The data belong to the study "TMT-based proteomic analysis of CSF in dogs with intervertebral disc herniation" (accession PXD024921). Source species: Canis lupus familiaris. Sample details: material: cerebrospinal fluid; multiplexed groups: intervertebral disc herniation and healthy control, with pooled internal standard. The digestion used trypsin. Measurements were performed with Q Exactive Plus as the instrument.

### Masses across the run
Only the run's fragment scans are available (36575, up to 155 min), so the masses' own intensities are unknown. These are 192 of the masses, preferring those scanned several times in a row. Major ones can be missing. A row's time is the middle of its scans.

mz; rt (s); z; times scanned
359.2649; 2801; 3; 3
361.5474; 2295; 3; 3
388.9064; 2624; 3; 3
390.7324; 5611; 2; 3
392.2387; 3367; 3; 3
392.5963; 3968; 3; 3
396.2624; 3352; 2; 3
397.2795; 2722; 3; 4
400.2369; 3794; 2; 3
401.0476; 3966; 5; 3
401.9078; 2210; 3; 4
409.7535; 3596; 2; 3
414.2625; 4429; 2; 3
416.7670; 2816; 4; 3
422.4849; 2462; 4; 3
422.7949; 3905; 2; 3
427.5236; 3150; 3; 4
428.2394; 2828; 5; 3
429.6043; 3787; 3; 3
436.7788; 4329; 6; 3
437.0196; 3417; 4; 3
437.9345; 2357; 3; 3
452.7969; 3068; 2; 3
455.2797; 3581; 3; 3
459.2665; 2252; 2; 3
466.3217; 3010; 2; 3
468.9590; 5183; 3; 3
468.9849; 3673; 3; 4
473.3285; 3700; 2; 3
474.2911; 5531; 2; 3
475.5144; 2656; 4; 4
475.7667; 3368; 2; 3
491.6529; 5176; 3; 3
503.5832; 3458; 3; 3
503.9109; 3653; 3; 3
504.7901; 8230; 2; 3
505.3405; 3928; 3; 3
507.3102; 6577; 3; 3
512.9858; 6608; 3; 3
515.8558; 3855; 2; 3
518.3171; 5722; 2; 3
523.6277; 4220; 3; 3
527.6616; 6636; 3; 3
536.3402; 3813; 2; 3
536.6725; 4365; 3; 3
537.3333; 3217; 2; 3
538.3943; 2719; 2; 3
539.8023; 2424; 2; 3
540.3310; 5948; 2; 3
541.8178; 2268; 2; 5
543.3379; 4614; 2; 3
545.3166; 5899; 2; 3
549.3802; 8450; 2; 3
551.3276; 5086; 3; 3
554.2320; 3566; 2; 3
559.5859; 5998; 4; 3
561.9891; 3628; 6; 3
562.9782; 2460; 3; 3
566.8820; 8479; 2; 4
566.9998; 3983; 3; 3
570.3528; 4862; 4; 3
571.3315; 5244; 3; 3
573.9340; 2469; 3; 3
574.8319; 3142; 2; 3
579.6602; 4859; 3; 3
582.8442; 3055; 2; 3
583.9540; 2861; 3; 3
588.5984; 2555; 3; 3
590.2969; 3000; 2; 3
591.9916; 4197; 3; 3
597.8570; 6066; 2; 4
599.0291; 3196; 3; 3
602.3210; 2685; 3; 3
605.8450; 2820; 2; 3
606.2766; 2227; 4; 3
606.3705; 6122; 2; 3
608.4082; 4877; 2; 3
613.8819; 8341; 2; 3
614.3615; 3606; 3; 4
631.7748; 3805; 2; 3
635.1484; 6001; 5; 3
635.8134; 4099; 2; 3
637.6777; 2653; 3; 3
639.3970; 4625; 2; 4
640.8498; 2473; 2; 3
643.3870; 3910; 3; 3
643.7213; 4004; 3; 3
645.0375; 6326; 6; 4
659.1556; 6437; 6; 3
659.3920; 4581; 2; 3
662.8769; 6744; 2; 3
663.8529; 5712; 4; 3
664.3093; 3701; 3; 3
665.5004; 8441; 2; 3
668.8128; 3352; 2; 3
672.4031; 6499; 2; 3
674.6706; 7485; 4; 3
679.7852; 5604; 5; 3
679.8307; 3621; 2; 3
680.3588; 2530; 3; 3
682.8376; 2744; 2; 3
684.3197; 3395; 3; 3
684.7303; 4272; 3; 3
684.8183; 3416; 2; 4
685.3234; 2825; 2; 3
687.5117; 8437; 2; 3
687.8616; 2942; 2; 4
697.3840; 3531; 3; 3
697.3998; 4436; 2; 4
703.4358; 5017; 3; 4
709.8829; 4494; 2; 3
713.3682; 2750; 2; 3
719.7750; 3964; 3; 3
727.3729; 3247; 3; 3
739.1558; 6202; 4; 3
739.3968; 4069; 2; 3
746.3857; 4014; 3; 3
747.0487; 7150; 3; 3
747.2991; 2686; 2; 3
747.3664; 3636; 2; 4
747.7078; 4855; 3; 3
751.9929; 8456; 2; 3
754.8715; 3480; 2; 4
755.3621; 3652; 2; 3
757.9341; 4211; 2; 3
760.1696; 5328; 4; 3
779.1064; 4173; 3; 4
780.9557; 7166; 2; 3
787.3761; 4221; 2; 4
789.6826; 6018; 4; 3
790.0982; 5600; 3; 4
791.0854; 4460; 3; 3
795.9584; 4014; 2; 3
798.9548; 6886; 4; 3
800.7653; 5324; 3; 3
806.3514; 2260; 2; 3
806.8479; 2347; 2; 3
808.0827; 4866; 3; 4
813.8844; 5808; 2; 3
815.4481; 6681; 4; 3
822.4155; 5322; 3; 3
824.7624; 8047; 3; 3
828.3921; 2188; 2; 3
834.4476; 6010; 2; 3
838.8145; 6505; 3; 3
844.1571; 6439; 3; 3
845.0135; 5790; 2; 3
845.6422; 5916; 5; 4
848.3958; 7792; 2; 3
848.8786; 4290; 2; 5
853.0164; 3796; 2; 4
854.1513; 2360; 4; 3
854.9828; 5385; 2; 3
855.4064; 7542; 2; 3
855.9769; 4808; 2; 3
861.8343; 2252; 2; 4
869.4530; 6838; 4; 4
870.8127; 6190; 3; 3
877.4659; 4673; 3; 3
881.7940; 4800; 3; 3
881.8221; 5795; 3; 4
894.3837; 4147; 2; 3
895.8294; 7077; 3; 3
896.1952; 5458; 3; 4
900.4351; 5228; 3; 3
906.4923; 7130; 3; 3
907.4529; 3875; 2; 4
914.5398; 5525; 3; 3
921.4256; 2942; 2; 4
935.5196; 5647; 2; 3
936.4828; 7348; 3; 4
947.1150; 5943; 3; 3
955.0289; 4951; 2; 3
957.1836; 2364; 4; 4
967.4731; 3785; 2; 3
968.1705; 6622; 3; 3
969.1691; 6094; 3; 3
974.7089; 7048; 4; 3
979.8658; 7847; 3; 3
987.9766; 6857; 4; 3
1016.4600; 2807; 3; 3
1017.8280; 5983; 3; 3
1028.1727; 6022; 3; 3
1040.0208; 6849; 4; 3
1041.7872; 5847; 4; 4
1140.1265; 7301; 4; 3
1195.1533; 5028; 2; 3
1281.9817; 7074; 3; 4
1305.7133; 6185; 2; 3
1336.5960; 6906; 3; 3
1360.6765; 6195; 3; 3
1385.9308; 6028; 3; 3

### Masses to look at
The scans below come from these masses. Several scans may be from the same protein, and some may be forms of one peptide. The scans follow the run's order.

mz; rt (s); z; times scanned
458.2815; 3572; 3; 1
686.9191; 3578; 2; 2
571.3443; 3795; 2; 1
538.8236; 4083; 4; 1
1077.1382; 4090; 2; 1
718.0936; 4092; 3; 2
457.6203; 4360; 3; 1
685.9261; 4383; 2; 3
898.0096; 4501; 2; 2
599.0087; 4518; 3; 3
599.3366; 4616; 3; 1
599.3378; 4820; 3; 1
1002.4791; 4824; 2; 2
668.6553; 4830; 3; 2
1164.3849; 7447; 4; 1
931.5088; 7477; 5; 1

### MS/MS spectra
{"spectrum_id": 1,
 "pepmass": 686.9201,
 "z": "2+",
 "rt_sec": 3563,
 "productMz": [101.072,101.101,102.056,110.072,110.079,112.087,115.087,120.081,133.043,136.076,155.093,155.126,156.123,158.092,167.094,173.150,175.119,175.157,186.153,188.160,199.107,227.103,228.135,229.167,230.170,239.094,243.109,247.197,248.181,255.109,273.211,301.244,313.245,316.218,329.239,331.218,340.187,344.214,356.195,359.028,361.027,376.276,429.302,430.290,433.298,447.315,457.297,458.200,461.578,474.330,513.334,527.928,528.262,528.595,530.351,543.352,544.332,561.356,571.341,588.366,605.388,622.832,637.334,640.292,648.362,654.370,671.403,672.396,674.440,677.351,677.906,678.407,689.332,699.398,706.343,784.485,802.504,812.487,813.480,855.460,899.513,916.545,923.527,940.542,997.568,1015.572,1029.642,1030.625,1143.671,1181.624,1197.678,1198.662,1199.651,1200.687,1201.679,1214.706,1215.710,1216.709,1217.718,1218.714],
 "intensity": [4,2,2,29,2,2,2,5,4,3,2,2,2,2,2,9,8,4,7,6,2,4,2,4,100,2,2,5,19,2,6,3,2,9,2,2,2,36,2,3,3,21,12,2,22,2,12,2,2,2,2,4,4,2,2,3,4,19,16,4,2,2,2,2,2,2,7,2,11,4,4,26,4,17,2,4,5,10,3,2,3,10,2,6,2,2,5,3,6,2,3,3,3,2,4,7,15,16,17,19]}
Peptide call: [+229.1629]-NLNQLQGK[+229.1629]
ID confidence: secure, 99%
From: Serotransferrin (INHCA, A0A8C0TKF4)
Peaks accounted for: 101.072 (imm(Q)) | 230.170 (cleaved tag) | 316.218 (a1+) | 344.214 (b1+) | 356.195 (internal-LNQ) | 376.276 (y1+) | 429.302 (a2+) | 433.298 (y2+) | 457.297 (b2+) | 543.352 (a3+) | 544.332 (y3-NH3+) | 561.356 (y3+) | 571.341 (b3+) | 671.403 (a4+) | 674.440 (y4+) | 678.407 (precursor-NH3++) | 699.398 (b4+) | 784.485 (a5+) | 802.504 (y5+) | 812.487 (b5+) | 899.513 (y6-NH3+) | 916.545 (y6+) | 923.527 (b6-NH3+) | 940.542 (b6+) | 997.568 (b7+)

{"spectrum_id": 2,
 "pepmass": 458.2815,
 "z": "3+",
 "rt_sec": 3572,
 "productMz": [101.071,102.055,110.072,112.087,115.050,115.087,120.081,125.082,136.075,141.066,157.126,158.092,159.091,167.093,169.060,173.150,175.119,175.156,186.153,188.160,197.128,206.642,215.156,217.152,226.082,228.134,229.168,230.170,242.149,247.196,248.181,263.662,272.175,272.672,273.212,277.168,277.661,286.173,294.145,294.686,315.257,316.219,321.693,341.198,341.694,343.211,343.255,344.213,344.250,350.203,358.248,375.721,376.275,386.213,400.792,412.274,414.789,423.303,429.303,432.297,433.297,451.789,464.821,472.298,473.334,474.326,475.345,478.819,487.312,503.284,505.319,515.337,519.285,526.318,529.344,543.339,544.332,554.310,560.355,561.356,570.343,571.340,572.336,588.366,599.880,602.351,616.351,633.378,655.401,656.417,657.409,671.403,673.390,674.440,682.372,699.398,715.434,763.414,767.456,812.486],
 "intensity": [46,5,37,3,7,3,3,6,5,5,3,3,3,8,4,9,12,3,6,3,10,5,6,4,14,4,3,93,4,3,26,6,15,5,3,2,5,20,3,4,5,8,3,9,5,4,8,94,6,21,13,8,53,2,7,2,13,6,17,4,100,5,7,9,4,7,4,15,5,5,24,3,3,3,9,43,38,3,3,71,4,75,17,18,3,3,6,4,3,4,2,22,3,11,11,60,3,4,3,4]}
The same neutral mass as scan 1, in a different charge state and at about the same time. Shared peaks include that scan's b1+, b3+, b4+, b5+, y1+, y2+, y3+ and y4+.
Peptide call: [+229.1629]-NLNQLQGK[+229.1629]
ID confidence: secure, 99%
From: Serotransferrin (INHCA, A0A8C0TKF4)
Peaks accounted for: 101.071 (imm(Q)) | 217.152 (y2++) | 228.134 (internal-LN) | 230.170 (cleaved tag) | 242.149 (internal-QL) | 316.219 (a1+) | 344.213 (b1+) | 376.275 (y1+) | 429.303 (a2+) | 433.297 (y2+) | 543.339 (a3+) | 544.332 (y3-NH3+) | 554.310 (b3-NH3+) | 561.356 (y3+) | 571.340 (b3+) | 657.409 (y4-NH3+) | 671.403 (a4+) | 674.440 (y4+) | 682.372 (b4-NH3+) | 699.398 (b4+) | 812.486 (b5+)

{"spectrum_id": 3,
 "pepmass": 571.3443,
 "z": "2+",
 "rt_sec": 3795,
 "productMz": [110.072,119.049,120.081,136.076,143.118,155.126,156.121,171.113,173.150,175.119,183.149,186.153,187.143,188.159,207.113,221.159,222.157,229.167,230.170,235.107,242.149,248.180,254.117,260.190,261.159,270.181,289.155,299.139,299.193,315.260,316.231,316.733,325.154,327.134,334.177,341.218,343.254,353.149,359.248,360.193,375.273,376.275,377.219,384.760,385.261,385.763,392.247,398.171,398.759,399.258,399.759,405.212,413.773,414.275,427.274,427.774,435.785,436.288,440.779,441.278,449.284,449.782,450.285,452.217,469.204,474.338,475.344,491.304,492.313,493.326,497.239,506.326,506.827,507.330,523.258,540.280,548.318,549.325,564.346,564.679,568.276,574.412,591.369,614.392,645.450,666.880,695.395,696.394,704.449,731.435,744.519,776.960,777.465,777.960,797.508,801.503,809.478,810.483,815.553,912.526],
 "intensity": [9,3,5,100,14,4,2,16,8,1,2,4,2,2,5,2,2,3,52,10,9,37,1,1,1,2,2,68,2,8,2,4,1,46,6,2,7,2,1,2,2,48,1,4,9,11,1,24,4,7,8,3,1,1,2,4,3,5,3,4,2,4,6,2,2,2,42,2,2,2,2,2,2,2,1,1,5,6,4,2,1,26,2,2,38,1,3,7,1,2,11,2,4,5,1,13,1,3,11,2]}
Peptide call: YYAVAVVK[+229.1629]
ID confidence: secure, 99%
From: Serotransferrin (INHCA, A0A8C0TKF4)
Peaks accounted for: 136.076 (imm(Y)) | 143.118 (internal-AV-CO) | 171.113 (internal-AV) | 207.113 (internal-YA-CO) | 230.170 (cleaved tag) | 235.107 (internal-YA) | 242.149 (internal-AVA) | 270.181 (internal-VAV) | 299.139 (a2+) | 327.134 (b2+) | 334.177 (internal-YAV) | 341.218 (internal-AVAV) | 359.248 (y1-NH3+) | 376.275 (y1+) | 398.171 (b3+) | 405.212 (internal-YAVA) | 475.344 (y2+) | 497.239 (b4+) | 540.280 (a5+) | 568.276 (b5+) | 574.412 (y3+) | 645.450 (y4+) | 744.519 (y5+) | 815.553 (y6+)

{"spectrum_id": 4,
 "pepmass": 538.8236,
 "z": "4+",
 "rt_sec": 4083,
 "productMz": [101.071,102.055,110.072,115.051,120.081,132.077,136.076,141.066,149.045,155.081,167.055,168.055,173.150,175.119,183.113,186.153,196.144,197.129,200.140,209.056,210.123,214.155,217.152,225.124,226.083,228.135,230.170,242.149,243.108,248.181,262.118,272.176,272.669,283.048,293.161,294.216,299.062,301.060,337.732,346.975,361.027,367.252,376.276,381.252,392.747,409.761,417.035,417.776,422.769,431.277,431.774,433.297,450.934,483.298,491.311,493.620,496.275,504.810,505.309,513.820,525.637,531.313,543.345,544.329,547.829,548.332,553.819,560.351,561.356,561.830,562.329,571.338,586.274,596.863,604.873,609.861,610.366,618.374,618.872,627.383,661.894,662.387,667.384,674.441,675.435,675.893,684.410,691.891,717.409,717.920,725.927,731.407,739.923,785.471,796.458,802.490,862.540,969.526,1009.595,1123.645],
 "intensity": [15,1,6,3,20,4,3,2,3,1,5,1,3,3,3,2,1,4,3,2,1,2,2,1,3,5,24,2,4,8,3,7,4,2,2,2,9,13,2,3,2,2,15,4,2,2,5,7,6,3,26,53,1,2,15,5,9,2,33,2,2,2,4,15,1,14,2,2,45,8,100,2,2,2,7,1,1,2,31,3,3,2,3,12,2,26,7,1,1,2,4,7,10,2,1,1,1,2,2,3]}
Compared with scan 1, the neutral mass is about 779.44 Da heavier. The peaks in common include that scan's y1+, y2+, y3+ and y4+. Moved by the same mass: scan 1's b1+ to 1123.645 (b6+ here).
Peptide call: [+229.1629]-K[+229.1629]SSTFNLNQLQGK[+229.1629]
ID confidence: secure, 99%
From: Serotransferrin (INHCA, A0A8C0TKF4)
Peaks accounted for: 101.071 (imm(Q)) | 120.081 (imm(F)) | 200.140 (internal-NL-CO) | 214.155 (internal-QL-CO) | 217.152 (y2++) | 228.135 (internal-NL) | 230.170 (cleaved tag) | 242.149 (internal-QL) | 243.108 (internal-NQ) | 262.118 (internal-FN) | 272.669 (y3-NH3++) | 294.216 (b1++) | 337.732 (b2++) | 376.276 (y1+) | 381.252 (b3++) | 422.769 (b4-H2O++) | 431.774 (b4++) | 433.297 (y2+) | 505.309 (b5++) | 543.345 (y3-H2O+) | 544.329 (y3-NH3+) | 553.819 (b6-NH3++) | 561.356 (y3+) | 562.329 (b6++) | 609.861 (b7-H2O++) | 610.366 (b7-H2O++ M+1) | 618.872 (b7++) | 667.384 (b8-NH3++) | 674.441 (y4+) | 675.893 (b8++) | 731.407 (b9-NH3++) | 739.923 (b9++) | 785.471 (y5-NH3+) | 796.458 (b10++) | 862.540 (b4+) | 1123.645 (b6+)

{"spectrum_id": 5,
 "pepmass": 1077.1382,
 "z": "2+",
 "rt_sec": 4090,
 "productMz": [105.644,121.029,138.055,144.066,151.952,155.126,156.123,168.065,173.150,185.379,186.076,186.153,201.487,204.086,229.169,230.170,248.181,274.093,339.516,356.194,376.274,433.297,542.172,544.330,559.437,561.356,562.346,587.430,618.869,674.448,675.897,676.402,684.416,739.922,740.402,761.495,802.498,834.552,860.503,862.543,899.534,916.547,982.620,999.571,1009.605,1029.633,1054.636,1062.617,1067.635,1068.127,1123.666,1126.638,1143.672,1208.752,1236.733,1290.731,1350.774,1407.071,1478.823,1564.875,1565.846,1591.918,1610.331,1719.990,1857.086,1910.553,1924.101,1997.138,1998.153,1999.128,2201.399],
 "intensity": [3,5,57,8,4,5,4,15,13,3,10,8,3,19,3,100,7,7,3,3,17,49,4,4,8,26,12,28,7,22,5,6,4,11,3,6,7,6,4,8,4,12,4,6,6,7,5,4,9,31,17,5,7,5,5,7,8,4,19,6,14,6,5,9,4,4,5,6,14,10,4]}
Peptide call: [+229.1629]-K[+229.1629]SSTFNLNQLQGK[+229.1629] isolated at M+1
ID confidence: secure, 99%
From: Serotransferrin (INHCA, A0A8C0TKF4)
Peaks accounted for: 230.170 (cleaved tag) | 356.194 (internal-LNQ) | 376.274 (y1+) | 433.297 (y2+) | 544.330 (y3-NH3+) | 559.437 (a1+) | 561.356 (y3+) | 587.430 (b1+) | 618.869 (b7++) | 674.448 (b2+) | 675.897 (b8++) | 676.402 (b8++ M+1) | 739.922 (b9++) | 761.495 (b3+) | 802.498 (y5+) | 860.503 (b11++) | 862.543 (b4+) | 916.547 (y6+) | 1009.605 (b5+) | 1029.633 (y7+) | 1067.635 (precursor-H2O++) | 1068.127 (precursor-NH3++) | 1123.666 (b6+) | 1126.638 (y8-NH3+) | 1143.672 (y8+) | 1236.733 (b7+) | 1290.731 (y9+) | 1350.774 (b8+) | 1478.823 (b9+) | 1565.846 (y12+) | 1591.918 (b10+) | 1719.990 (b11+)

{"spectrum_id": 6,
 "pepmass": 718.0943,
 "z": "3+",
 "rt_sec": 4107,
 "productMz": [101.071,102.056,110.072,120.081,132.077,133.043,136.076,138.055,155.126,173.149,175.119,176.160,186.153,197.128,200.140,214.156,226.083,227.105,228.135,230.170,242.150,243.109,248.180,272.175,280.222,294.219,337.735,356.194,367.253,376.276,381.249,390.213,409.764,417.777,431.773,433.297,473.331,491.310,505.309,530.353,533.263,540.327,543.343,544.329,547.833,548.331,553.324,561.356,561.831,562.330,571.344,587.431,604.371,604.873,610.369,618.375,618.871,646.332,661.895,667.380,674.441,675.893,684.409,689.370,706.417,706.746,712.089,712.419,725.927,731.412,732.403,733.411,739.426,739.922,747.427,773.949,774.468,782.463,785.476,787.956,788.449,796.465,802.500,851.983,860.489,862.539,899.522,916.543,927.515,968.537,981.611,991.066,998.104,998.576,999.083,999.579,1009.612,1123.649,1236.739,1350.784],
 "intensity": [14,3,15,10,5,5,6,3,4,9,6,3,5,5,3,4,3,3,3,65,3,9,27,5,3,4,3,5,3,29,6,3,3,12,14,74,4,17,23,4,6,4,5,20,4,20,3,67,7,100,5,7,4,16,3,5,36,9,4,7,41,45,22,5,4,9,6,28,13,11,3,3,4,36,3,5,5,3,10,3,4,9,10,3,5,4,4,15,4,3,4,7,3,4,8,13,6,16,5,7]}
The same neutral mass as scan 4, in a different charge state and at about the same time. The peaks in common include that scan's b7++, b8++, b9++, b10++, y1+, y2+, y3+ and y4+.
Peptide call: [+229.1629]-K[+229.1629]SSTFNLNQLQGK[+229.1629]
ID confidence: secure, 99%
From: Serotransferrin (INHCA, A0A8C0TKF4)
Peaks accounted for: 101.071 (imm(Q)) | 120.081 (imm(F)) | 200.140 (internal-NL-CO) | 214.156 (internal-QL-CO) | 228.135 (internal-NL) | 230.170 (cleaved tag) | 242.150 (internal-QL) | 243.109 (internal-NQ) | 294.219 (b1++) | 337.735 (b2++) | 356.194 (internal-LNQ) | 376.276 (y1+) | 381.249 (b3++) | 431.773 (b4++) | 433.297 (y2+) | 505.309 (b5++) | 543.343 (y3-H2O+) | 544.329 (y3-NH3+) | 553.324 (b6-H2O++) | 561.356 (y3+) | 562.330 (b6++) | 587.431 (b1+) | 618.871 (b7++) | 667.380 (b8-NH3++) | 674.441 (y4+) | 675.893 (b8++) | 712.089 (precursor-H2O+++) | 712.419 (precursor-NH3+++) | 731.412 (b9-NH3++) | 739.922 (b9++) | 785.476 (y5-NH3+) | 787.956 (b10-NH3++) | 796.465 (b10++) | 802.500 (y5+) | 851.983 (b11-NH3++) | 860.489 (b11++) | 862.539 (b4+) | 899.522 (y6-NH3+) | 916.543 (y6+) | 981.611 (a5+) | 1009.612 (b5+) | 1123.649 (b6+) | 1236.739 (b7+) | 1350.784 (b8+)

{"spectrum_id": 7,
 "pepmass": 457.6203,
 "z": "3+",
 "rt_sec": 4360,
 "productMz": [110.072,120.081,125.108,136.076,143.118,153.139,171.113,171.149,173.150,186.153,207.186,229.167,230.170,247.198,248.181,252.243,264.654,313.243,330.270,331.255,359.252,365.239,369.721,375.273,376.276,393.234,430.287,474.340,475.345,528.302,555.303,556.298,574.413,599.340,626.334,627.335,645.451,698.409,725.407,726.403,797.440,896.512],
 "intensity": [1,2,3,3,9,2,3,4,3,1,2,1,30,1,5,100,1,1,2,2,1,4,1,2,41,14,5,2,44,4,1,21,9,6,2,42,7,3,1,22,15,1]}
Relative to scan 3, the neutral mass is about 229.17 Da heavier. Recurring here: scan 3's y1+, y2+, y3+ and y4+. Shifted by that mass: scan 3's b2+ to 556.298, b3+ to 627.335, b4+ to 726.403, b5+ to 797.440.
Peptide call: [+229.1629]-YYAVAVVK[+229.1629]
ID confidence: secure, 99%
From: Serotransferrin (INHCA, A0A8C0TKF4)
Peaks accounted for: 136.076 (imm(Y)) | 143.118 (internal-AV-CO) | 171.113 (internal-AV) | 230.170 (cleaved tag) | 359.252 (y1-NH3+) | 365.239 (a1+) | 376.276 (y1+) | 393.234 (b1+) | 475.345 (y2+) | 528.302 (a2+) | 556.298 (b2+) | 574.413 (y3+) | 599.340 (a3+) | 627.335 (b3+) | 645.451 (y4+) | 698.409 (a4+) | 726.403 (b4+) | 797.440 (b5+) | 896.512 (b6+)

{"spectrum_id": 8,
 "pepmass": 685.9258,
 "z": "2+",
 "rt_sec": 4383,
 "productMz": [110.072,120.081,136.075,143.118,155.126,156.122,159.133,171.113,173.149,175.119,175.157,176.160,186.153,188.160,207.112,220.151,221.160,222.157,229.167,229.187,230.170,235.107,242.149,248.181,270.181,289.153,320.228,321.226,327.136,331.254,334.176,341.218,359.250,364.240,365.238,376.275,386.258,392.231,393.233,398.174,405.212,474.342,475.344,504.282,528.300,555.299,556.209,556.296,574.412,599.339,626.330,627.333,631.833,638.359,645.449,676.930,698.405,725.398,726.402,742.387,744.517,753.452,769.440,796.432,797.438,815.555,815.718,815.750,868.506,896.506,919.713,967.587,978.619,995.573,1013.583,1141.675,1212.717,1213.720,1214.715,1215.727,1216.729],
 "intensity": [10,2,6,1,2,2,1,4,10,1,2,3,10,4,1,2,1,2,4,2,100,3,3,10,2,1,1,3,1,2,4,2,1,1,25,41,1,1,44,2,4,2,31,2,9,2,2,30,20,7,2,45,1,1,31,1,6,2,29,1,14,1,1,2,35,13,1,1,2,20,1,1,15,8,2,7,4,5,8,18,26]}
The same neutral mass as scan 7, at another charge and at about the same time. Recurring here: that scan's b3+, b4+, b5+, b6+, y1+, y2+, y3+ and y4+.
Peptide call: [+229.1629]-YYAVAVVK[+229.1629]
ID confidence: secure, 99%
From: Serotransferrin (INHCA, A0A8C0TKF4)
Peaks accounted for: 136.075 (imm(Y)) | 143.118 (internal-AV-CO) | 171.113 (internal-AV) | 207.112 (internal-YA-CO) | 230.170 (cleaved tag) | 235.107 (internal-YA) | 242.149 (internal-AVA) | 270.181 (internal-VAV) | 334.176 (internal-YAV) | 341.218 (internal-AVAV) | 359.250 (y1-NH3+) | 365.238 (a1+) | 376.275 (y1+) | 393.233 (b1+) | 405.212 (internal-YAVA) | 475.344 (y2+) | 528.300 (a2+) | 556.296 (b2+) | 574.412 (y3+) | 599.339 (a3+) | 627.333 (b3+) | 645.449 (y4+) | 698.405 (a4+) | 726.402 (b4+) | 744.517 (y5+) | 769.440 (a5+) | 797.438 (b5+) | 815.555 (y6+) | 868.506 (a6+) | 896.506 (b6+) | 967.587 (a7+) | 978.619 (y7+) | 995.573 (b7+)

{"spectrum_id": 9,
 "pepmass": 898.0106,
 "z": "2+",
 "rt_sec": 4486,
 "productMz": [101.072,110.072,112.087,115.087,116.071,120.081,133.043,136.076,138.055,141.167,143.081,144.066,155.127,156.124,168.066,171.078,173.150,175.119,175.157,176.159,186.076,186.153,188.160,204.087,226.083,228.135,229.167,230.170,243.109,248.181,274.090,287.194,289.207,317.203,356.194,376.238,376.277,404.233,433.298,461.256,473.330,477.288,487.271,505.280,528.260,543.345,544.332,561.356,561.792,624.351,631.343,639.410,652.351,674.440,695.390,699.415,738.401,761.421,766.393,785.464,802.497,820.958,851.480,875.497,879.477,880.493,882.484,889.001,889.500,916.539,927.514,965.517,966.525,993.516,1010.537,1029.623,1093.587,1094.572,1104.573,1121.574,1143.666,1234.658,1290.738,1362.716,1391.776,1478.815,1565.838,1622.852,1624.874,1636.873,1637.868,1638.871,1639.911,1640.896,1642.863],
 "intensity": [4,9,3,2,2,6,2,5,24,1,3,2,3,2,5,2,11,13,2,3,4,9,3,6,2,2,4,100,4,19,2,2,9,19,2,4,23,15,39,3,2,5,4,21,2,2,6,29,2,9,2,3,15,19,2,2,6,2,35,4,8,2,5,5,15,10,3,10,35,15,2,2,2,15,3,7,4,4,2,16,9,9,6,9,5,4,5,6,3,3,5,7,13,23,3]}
Relative to scan 6, this peptide measures about 357.25 Da lighter. Shared peaks include scan 6's y1+, y2+, y3+, y4+, y5+ and y6+. Moved by the same mass: that scan's b4+ to 505.280 (b3+ here), b5+ to 652.351 (b4+ here), b6+ to 766.393 (b5+ here), b7+ to 879.477 (b6+ here), b8+ to 993.516 (b7+ here).
Peptide call: [+229.1629]-SSTFNLNQLQGK[+229.1629]
ID confidence: secure, 99%
From: Serotransferrin (INHCA, A0A8C0TKF4)
Peaks accounted for: 101.072 (imm(Q)) | 120.081 (imm(F)) | 228.135 (internal-NL) | 230.170 (cleaved tag) | 243.109 (internal-NQ) | 289.207 (a1+) | 317.203 (b1+) | 356.194 (internal-LNQ) | 376.238 (a2+) | 376.277 (y1+) | 404.233 (b2+) | 433.298 (y2+) | 477.288 (a3+) | 487.271 (b3-H2O+) | 505.280 (b3+) | 543.345 (y3-H2O+) | 544.332 (y3-NH3+) | 561.356 (y3+) | 624.351 (a4+) | 652.351 (b4+) | 674.440 (y4+) | 738.401 (a5+) | 766.393 (b5+) | 785.464 (y5-NH3+) | 802.497 (y5+) | 851.480 (a6+) | 879.477 (b6+) | 889.001 (precursor-H2O++) | 889.500 (precursor-NH3++) | 916.539 (y6+) | 993.516 (b7+) | 1029.623 (y7+) | 1093.587 (a8+) | 1121.574 (b8+) | 1143.666 (y8+) | 1234.658 (b9+) | 1290.738 (y9+) | 1362.716 (b10+) | 1391.776 (y10+) | 1478.815 (y11+)

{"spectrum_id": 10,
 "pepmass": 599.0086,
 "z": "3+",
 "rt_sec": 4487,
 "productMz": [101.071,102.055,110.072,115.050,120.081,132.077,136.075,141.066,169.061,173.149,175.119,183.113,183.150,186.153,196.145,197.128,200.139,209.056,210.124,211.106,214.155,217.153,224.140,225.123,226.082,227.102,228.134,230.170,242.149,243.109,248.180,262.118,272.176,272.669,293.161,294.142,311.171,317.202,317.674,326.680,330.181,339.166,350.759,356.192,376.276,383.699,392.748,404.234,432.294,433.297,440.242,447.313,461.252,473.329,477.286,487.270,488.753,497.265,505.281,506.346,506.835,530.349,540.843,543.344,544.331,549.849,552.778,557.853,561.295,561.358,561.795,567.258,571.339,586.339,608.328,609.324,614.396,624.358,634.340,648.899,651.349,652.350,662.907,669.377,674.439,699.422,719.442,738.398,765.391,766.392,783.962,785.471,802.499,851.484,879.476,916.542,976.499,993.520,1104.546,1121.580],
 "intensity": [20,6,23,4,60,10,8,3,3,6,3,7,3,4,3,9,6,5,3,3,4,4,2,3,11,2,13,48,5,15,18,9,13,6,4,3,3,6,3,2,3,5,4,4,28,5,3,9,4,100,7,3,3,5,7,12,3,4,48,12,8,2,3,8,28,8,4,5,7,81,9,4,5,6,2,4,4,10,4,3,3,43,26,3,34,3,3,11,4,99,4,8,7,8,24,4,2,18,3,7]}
The same neutral mass as scan 9, in a different charge state and at about the same time. Recurring here: that scan's b7+, b8+, y1+, y2+, y3+, y4+, y5+ and y6+.
Peptide call: [+229.1629]-SSTFNLNQLQGK[+229.1629]
ID confidence: secure, 99%
From: Serotransferrin (INHCA, A0A8C0TKF4)
Peaks accounted for: 101.071 (imm(Q)) | 120.081 (imm(F)) | 200.139 (internal-NL-CO) | 214.155 (internal-QL-CO) | 217.153 (y2++) | 228.134 (internal-NL) | 230.170 (cleaved tag) | 242.149 (internal-QL) | 243.109 (internal-NQ) | 262.118 (internal-FN) | 272.669 (y3-NH3++) | 317.202 (b1+) | 356.192 (internal-LNQ) | 376.276 (y1+) | 404.234 (b2+) | 433.297 (y2+) | 477.286 (a3+) | 487.270 (b3-H2O+) | 505.281 (b3+) | 543.344 (y3-H2O+) | 544.331 (y3-NH3+) | 561.358 (y3+) | 624.358 (a4+) | 634.340 (b4-H2O+) | 652.350 (b4+) | 674.439 (y4+) | 738.398 (a5+) | 766.392 (b5+) | 785.471 (y5-NH3+) | 802.499 (y5+) | 851.484 (a6+) | 879.476 (b6+) | 916.542 (y6+) | 976.499 (b7-NH3+) | 993.520 (b7+) | 1104.546 (b8-NH3+) | 1121.580 (b8+)

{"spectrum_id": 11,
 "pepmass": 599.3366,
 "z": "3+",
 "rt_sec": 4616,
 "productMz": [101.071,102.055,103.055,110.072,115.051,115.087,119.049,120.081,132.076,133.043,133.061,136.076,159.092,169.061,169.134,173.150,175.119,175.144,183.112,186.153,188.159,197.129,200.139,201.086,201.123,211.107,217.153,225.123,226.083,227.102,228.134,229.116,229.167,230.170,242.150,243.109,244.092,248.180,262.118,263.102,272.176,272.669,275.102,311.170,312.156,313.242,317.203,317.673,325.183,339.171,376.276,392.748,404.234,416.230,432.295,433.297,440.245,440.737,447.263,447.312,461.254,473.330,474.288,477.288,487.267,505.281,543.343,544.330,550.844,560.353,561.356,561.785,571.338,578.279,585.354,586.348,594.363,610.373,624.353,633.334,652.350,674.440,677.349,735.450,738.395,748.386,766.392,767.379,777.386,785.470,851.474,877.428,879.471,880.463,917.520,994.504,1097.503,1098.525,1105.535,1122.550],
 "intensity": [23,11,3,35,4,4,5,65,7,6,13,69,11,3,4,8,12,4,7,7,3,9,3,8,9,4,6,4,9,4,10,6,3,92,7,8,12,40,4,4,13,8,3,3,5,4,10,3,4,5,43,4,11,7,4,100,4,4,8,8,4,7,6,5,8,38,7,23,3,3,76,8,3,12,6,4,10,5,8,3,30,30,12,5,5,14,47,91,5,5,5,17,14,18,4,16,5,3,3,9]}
Against scan 9, this peptide measures about 0.98 Da heavier. Shared peaks include that scan's b3+, b4+, b5+, b6+, y1+, y2+, y3+ and y4+. Moved by the same mass: scan 9's b7+ to 994.504, y6+ to 917.520.
Peptide call: [+229.1629]-SSTFNLN[+0.9840]QLQGK[+229.1629]
ID confidence: favoured, 70%
Other candidates: [+229.1629]-SSTFN[+0.9840]LNQLQGK[+229.1629] (outside chance, 30%)
Too few site-determining ions to place the modification firmly.
From: Serotransferrin (INHCA, A0A8C0TKF4)
Peaks accounted for (first sequence): 101.071 (imm(Q)) | 120.081 (imm(F)) | 200.139 (internal-NL-CO) | 201.123 (internal-LN[+0.9840]-CO) | 217.153 (y2++) | 228.134 (internal-NL) | 229.116 (internal-LN[+0.9840]) | 230.170 (cleaved tag) | 242.150 (internal-QL) | 244.092 (internal-N[+0.9840]Q) | 262.118 (internal-FN) | 272.669 (y3-NH3++) | 317.203 (b1+) | 376.276 (y1+) | 404.234 (b2+) | 433.297 (y2+) | 477.288 (a3+) | 487.267 (b3-H2O+) | 505.281 (b3+) | 543.343 (y3-H2O+) | 544.330 (y3-NH3+) | 561.356 (y3+) | 624.353 (a4+) | 652.350 (b4+) | 674.440 (y4+) | 738.395 (a5+) | 748.386 (b5-H2O+) | 766.392 (b5+) | 785.470 (y5-NH3+) | 879.471 (b6+) | 917.520 (y6+) | 994.504 (b7+) | 1105.535 (b8-NH3+)

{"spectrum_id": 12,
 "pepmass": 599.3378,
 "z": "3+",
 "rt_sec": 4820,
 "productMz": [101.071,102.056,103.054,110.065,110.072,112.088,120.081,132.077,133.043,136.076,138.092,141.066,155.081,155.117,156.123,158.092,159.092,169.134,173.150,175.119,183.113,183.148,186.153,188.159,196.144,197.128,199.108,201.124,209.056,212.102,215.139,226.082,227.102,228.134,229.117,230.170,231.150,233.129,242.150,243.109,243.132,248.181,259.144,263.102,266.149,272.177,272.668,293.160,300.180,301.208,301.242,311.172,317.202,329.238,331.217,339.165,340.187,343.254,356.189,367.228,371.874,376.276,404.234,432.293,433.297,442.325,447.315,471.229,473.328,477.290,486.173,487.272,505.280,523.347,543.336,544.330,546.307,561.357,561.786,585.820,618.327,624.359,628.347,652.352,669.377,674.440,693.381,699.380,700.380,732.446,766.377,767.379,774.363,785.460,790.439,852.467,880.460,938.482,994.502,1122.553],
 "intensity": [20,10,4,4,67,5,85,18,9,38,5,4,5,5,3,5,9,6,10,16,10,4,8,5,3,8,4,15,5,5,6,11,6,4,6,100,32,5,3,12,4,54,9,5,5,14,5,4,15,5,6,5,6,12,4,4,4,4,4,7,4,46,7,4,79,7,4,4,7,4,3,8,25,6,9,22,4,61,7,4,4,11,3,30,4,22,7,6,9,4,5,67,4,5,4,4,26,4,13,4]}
Relative to scan 9, the neutral mass is about 0.98 Da heavier. Shared peaks include that scan's b1+, b2+, b3+, b4+, y1+, y2+, y3+ and y4+. Moved by the same mass: scan 9's b5+ to 767.379, b6+ to 880.460, b7+ to 994.502, b8+ to 1122.553.
Peptide call: [+229.1629]-SSTFN[+0.9840]LNQLQGK[+229.1629]
ID confidence: secure, 99%
From: Serotransferrin (INHCA, A0A8C0TKF4)
Peaks accounted for: 101.071 (imm(Q)) | 120.081 (imm(F)) | 230.170 (cleaved tag) | 272.668 (y3-NH3++) | 317.202 (b1+) | 376.276 (y1+) | 404.234 (b2+) | 433.297 (y2+) | 477.290 (a3+) | 487.272 (b3-H2O+) | 505.280 (b3+) | 544.330 (y3-NH3+) | 561.357 (y3+) | 624.359 (a4+) | 652.352 (b4+) | 674.440 (y4+) | 767.379 (b5+) | 852.467 (a6+) | 880.460 (b6+) | 994.502 (b7+) | 1122.553 (b8+)

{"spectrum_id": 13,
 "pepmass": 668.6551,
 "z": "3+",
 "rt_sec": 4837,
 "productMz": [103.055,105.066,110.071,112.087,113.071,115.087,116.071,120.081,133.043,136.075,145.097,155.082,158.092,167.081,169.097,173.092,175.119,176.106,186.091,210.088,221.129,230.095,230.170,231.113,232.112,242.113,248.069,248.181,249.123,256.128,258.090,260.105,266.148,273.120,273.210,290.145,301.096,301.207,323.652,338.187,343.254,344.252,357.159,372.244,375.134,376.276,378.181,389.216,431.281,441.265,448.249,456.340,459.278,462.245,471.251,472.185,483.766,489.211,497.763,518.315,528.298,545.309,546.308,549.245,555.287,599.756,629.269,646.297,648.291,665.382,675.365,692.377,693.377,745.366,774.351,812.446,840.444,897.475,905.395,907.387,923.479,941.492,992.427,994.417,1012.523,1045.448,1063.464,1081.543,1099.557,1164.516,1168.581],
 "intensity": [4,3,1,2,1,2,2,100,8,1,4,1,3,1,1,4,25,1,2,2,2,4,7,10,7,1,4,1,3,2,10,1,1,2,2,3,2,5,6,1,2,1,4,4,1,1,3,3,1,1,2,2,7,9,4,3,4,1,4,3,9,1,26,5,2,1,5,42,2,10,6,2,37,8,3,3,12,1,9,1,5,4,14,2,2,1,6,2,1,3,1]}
Peptide call: [+229.1629]-AASSFFTASC[+57.0215]VPC[+57.0215]VDR
ID confidence: secure, 99%
From: Serotransferrin (INHCA, A0A8C0TKF4)
Peaks accounted for: 112.087 (imm(R-NH3)) | 120.081 (imm(F)) | 133.043 (imm(C(cam))) | 145.097 (internal-TA-CO) | 155.082 (internal-TA-H2O) | 158.092 (y1-NH3+) | 173.092 (internal-TA) | 175.119 (y1+) | 221.129 (internal-FT-CO) | 230.095 (internal-PC[+57.0215]-CO) | 230.170 (cleaved tag) | 231.113 (internal-FT-H2O) | 232.112 (internal-C[+57.0215]V-CO) | 248.069 (internal-SC[+57.0215]) | 249.123 (internal-FT) | 258.090 (internal-PC[+57.0215]) | 260.105 (internal-C[+57.0215]V) | 273.120 (y2-NH3+) | 273.210 (a1+) | 290.145 (y2+) | 301.207 (b1+) | 323.652 (y5++) | 344.252 (a2+) | 357.159 (internal-C[+57.0215]VP) | 372.244 (b2+) | 375.134 (internal-C[+57.0215]VD) | 389.216 (y3+) | 431.281 (a3+) | 441.265 (b3-H2O+) | 459.278 (b3+) | 472.185 (internal-PC[+57.0215]VD) | 518.315 (a4+) | 528.298 (b4-H2O+) | 546.308 (b4+) | 549.245 (y4+) | 629.269 (y5-NH3+) | 646.297 (y5+) | 665.382 (a5+) | 675.365 (b5-H2O+) | 693.377 (b5+) | 745.366 (y6+) | 812.446 (a6+) | 840.444 (b6+) | 905.395 (y7+) | 923.479 (b7-H2O+) | 941.492 (b7+) | 992.427 (y8+) | 1012.523 (b8+) | 1045.448 (y9-H2O+) | 1063.464 (y9+) | 1081.543 (b9-H2O+) | 1099.557 (b9+) | 1164.516 (y10+)

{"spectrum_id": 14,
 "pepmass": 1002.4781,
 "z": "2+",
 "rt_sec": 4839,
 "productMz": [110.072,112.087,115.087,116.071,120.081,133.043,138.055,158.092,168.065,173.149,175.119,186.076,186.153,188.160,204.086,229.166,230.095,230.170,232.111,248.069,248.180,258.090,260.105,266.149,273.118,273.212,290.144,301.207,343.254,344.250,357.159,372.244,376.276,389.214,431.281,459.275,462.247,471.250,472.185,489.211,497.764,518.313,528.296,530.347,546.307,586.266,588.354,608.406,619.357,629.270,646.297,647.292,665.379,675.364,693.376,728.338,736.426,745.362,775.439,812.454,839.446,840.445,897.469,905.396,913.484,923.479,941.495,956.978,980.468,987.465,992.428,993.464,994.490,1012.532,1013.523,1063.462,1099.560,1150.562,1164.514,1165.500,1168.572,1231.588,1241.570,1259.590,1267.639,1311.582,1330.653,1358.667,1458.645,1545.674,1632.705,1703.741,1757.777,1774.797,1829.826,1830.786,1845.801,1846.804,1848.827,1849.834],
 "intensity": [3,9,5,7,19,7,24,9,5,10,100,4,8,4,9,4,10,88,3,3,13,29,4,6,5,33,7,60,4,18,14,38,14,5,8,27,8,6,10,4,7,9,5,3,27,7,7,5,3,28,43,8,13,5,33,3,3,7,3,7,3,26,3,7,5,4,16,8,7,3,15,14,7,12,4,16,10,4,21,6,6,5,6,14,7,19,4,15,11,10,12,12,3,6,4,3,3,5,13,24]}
Same neutral mass as scan 13, at another charge and at about the same time. The peaks in common include that scan's y2+, y3+, y5+, y6+, y7+, y8+, y9+ and y10+.
Peptide call: [+229.1629]-AASSFFTASC[+57.0215]VPC[+57.0215]VDR
ID confidence: secure, 99%
From: Serotransferrin (INHCA, A0A8C0TKF4)
Peaks accounted for: 112.087 (imm(R-NH3)) | 120.081 (imm(F)) | 133.043 (imm(C(cam))) | 158.092 (y1-NH3+) | 175.119 (y1+) | 230.095 (internal-PC[+57.0215]-CO) | 230.170 (cleaved tag) | 232.111 (internal-C[+57.0215]V-CO) | 248.069 (internal-SC[+57.0215]) | 258.090 (internal-PC[+57.0215]) | 260.105 (internal-C[+57.0215]V) | 273.118 (y2-NH3+) | 273.212 (a1+) | 290.144 (y2+) | 301.207 (b1+) | 344.250 (a2+) | 357.159 (internal-C[+57.0215]VP) | 372.244 (b2+) | 389.214 (y3+) | 431.281 (a3+) | 459.275 (b3+) | 472.185 (internal-PC[+57.0215]VD) | 518.313 (a4+) | 528.296 (b4-H2O+) | 546.307 (b4+) | 629.270 (y5-NH3+) | 646.297 (y5+) | 647.292 (y11-H2O++) | 665.379 (a5+) | 675.364 (b5-H2O+) | 693.376 (b5+) | 728.338 (y6-NH3+) | 745.362 (y6+) | 812.454 (a6+) | 840.445 (b6+) | 905.396 (y7+) | 923.479 (b7-H2O+) | 941.495 (b7+) | 992.428 (y8+) | 993.464 (precursor-H2O++) | 1012.532 (b8+) | 1063.462 (y9+) | 1099.560 (b9+) | 1164.514 (y10+) | 1231.588 (a10+) | 1241.570 (b10-H2O+) | 1259.590 (b10+) | 1311.582 (y11+) | 1358.667 (b11+) | 1458.645 (y12+) | 1545.674 (y13+) | 1632.705 (y14+) | 1703.741 (y15+) | 1829.826 (b15+)

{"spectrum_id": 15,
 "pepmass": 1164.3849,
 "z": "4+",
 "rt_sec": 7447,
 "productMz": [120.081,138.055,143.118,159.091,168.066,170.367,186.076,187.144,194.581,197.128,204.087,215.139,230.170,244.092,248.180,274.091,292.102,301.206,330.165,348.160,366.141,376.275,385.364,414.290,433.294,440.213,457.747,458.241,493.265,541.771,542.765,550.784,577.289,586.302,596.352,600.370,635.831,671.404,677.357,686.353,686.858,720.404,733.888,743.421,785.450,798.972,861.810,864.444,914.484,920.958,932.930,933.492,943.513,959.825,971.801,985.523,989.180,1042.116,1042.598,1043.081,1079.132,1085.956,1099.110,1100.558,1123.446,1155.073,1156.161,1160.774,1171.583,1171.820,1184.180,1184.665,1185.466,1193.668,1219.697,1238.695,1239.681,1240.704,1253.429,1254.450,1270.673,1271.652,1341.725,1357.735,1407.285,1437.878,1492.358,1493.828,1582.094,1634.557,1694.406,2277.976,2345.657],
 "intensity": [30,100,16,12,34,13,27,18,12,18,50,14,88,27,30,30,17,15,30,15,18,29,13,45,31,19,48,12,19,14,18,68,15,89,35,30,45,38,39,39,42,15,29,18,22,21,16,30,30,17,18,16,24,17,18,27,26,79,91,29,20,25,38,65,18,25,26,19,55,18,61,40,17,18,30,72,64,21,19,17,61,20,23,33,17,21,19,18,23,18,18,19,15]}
Peptide call: [+229.1629]-AIWANEADAVTLDAGLVFEAGLNPYNLK[+229.1629]PVVAEFYGK[+229.1629] isolated at M+1
ID confidence: probable, 95%
From: Serotransferrin (INHCA, A0A8C0TKF4)
Peaks accounted for: 120.081 (imm(F)) | 159.091 (imm(W)) | 230.170 (cleaved tag) | 244.092 (internal-DAG) | 301.206 (b1+) | 330.165 (internal-TLD) | 376.275 (y1+) | 414.290 (b2+) | 433.294 (y2+) | 596.352 (y3+) | 600.370 (b3+) | 671.404 (b4+) | 743.421 (y4+) | 785.450 (b5+) | 914.484 (b6+) | 943.513 (y6+) | 985.523 (b7+) | 1042.116 (y14++) | 1099.110 (y15++) | 1100.558 (b8+) | 1171.583 (b9+) | 1184.180 (y17++) | 1219.697 (y18++) | 1238.695 (y9+) | 1270.673 (b10+) | 1357.735 (y20++) | 1407.285 (y21++) | 1492.358 (y23++)

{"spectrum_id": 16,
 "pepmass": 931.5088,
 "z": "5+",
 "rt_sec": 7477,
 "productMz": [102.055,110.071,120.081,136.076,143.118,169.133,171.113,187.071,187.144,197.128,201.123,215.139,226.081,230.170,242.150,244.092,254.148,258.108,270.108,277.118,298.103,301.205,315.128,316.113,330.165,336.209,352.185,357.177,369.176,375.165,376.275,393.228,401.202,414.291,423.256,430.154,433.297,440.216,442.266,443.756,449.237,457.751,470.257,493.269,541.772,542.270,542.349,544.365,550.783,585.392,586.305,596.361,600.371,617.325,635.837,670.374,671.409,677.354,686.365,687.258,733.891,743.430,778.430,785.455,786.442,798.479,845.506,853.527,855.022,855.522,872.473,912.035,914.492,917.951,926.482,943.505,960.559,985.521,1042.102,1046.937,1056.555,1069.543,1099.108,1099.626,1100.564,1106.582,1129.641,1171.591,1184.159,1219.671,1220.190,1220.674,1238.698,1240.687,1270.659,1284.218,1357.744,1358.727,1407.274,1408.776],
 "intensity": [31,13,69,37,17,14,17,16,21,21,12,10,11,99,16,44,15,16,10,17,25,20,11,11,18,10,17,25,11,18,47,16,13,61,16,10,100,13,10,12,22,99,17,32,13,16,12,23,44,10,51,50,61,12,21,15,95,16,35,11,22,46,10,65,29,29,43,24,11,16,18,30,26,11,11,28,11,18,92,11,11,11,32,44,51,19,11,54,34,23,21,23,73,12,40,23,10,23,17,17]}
Peptide call: [+229.1629]-AIWANEADAVTLDAGLVFEAGLNPYNLK[+229.1629]PVVAEFYGK[+229.1629]
ID confidence: secure, 99%
From: Serotransferrin (INHCA, A0A8C0TKF4)
Peaks accounted for: 102.055 (imm(E)) | 120.081 (imm(F)) | 136.076 (imm(Y)) | 143.118 (internal-AV-CO) | 169.133 (internal-PV-CO) | 171.113 (internal-AV) | 187.071 (internal-AD) | 187.144 (internal-TL-CO) | 197.128 (internal-PV) | 201.123 (internal-VT) | 215.139 (internal-TL) | 226.081 (internal-NE-H2O) | 230.170 (cleaved tag) | 242.150 (internal-AGL) | 244.092 (internal-NE) | 258.108 (internal-ADA) | 277.118 (internal-FE) | 298.103 (internal-EAD-H2O) | 301.205 (b1+) | 315.128 (internal-ANE) | 316.113 (internal-EAD) | 330.165 (internal-TLD) | 357.177 (internal-ADAV) | 375.165 (internal-NPY) | 376.275 (y1+) | 401.202 (internal-TLDA) | 414.291 (b2+) | 430.154 (internal-NEAD) | 433.297 (y2+) | 585.392 (internal-NLK[+229.1629]) | 596.361 (y3+) | 600.371 (b3+) | 671.409 (b4+) | 743.430 (y4+) | 785.455 (b5+) | 798.479 (y10++) | 845.506 (internal-PYNLK[+229.1629]) | 855.022 (y11++) | 855.522 (y11++ M+1) | 872.473 (y5+) | 912.035 (y12++) | 914.492 (b6+) | 926.482 (y6-NH3+) | 943.505 (y6+) | 985.521 (b7+) | 1042.102 (y14++) | 1099.108 (y15++) | 1100.564 (b8+) | 1171.591 (b9+) | 1184.159 (y17++) | 1220.674 (y9-H2O+) | 1238.698 (y9+) | 1270.659 (b10+) | 1284.218 (y19++) | 1357.744 (y20++) | 1407.274 (y21++)

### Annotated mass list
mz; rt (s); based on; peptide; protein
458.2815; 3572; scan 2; [+229.1629]-NLNQLQGK[+229.1629]; INHCA
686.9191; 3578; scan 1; [+229.1629]-NLNQLQGK[+229.1629]; INHCA
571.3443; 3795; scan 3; YYAVAVVK[+229.1629]; INHCA
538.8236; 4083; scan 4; [+229.1629]-K[+229.1629]SSTFNLNQLQGK[+229.1629]; INHCA
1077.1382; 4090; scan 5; [+229.1629]-K[+229.1629]SSTFNLNQLQGK[+229.1629] isolated at M+1; INHCA
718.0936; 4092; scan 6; [+229.1629]-K[+229.1629]SSTFNLNQLQGK[+229.1629]; INHCA
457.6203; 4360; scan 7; [+229.1629]-YYAVAVVK[+229.1629]; INHCA
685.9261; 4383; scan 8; [+229.1629]-YYAVAVVK[+229.1629]; INHCA
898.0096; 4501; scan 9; [+229.1629]-SSTFNLNQLQGK[+229.1629]; INHCA
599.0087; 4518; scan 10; [+229.1629]-SSTFNLNQLQGK[+229.1629]; INHCA
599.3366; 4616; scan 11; [+229.1629]-SSTFNLN[+0.9840]QLQGK[+229.1629] (site uncertain); INHCA
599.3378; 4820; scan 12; [+229.1629]-SSTFN[+0.9840]LNQLQGK[+229.1629]; INHCA
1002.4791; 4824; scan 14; [+229.1629]-AASSFFTASC[+57.0215]VPC[+57.0215]VDR; INHCA
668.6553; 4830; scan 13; [+229.1629]-AASSFFTASC[+57.0215]VPC[+57.0215]VDR; INHCA
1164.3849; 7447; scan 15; [+229.1629]-AIWANEADAVTLDAGLVFEAGLNPYNLK[+229.1629]PVVAEFYGK[+229.1629] isolated at M+1; INHCA
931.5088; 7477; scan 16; [+229.1629]-AIWANEADAVTLDAGLVFEAGLNPYNLK[+229.1629]PVVAEFYGK[+229.1629]; INHCA

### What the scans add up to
- Scans 1, 2, 3, 4, 5, 6, 7, 8, 9, 10, 11, 12, 13, 14, 15 and 16: 6 peptides of Serotransferrin (INHCA, A0A8C0TKF4). These scans cover residues 121-157, 163-183 and 217-232 of its 756 residues.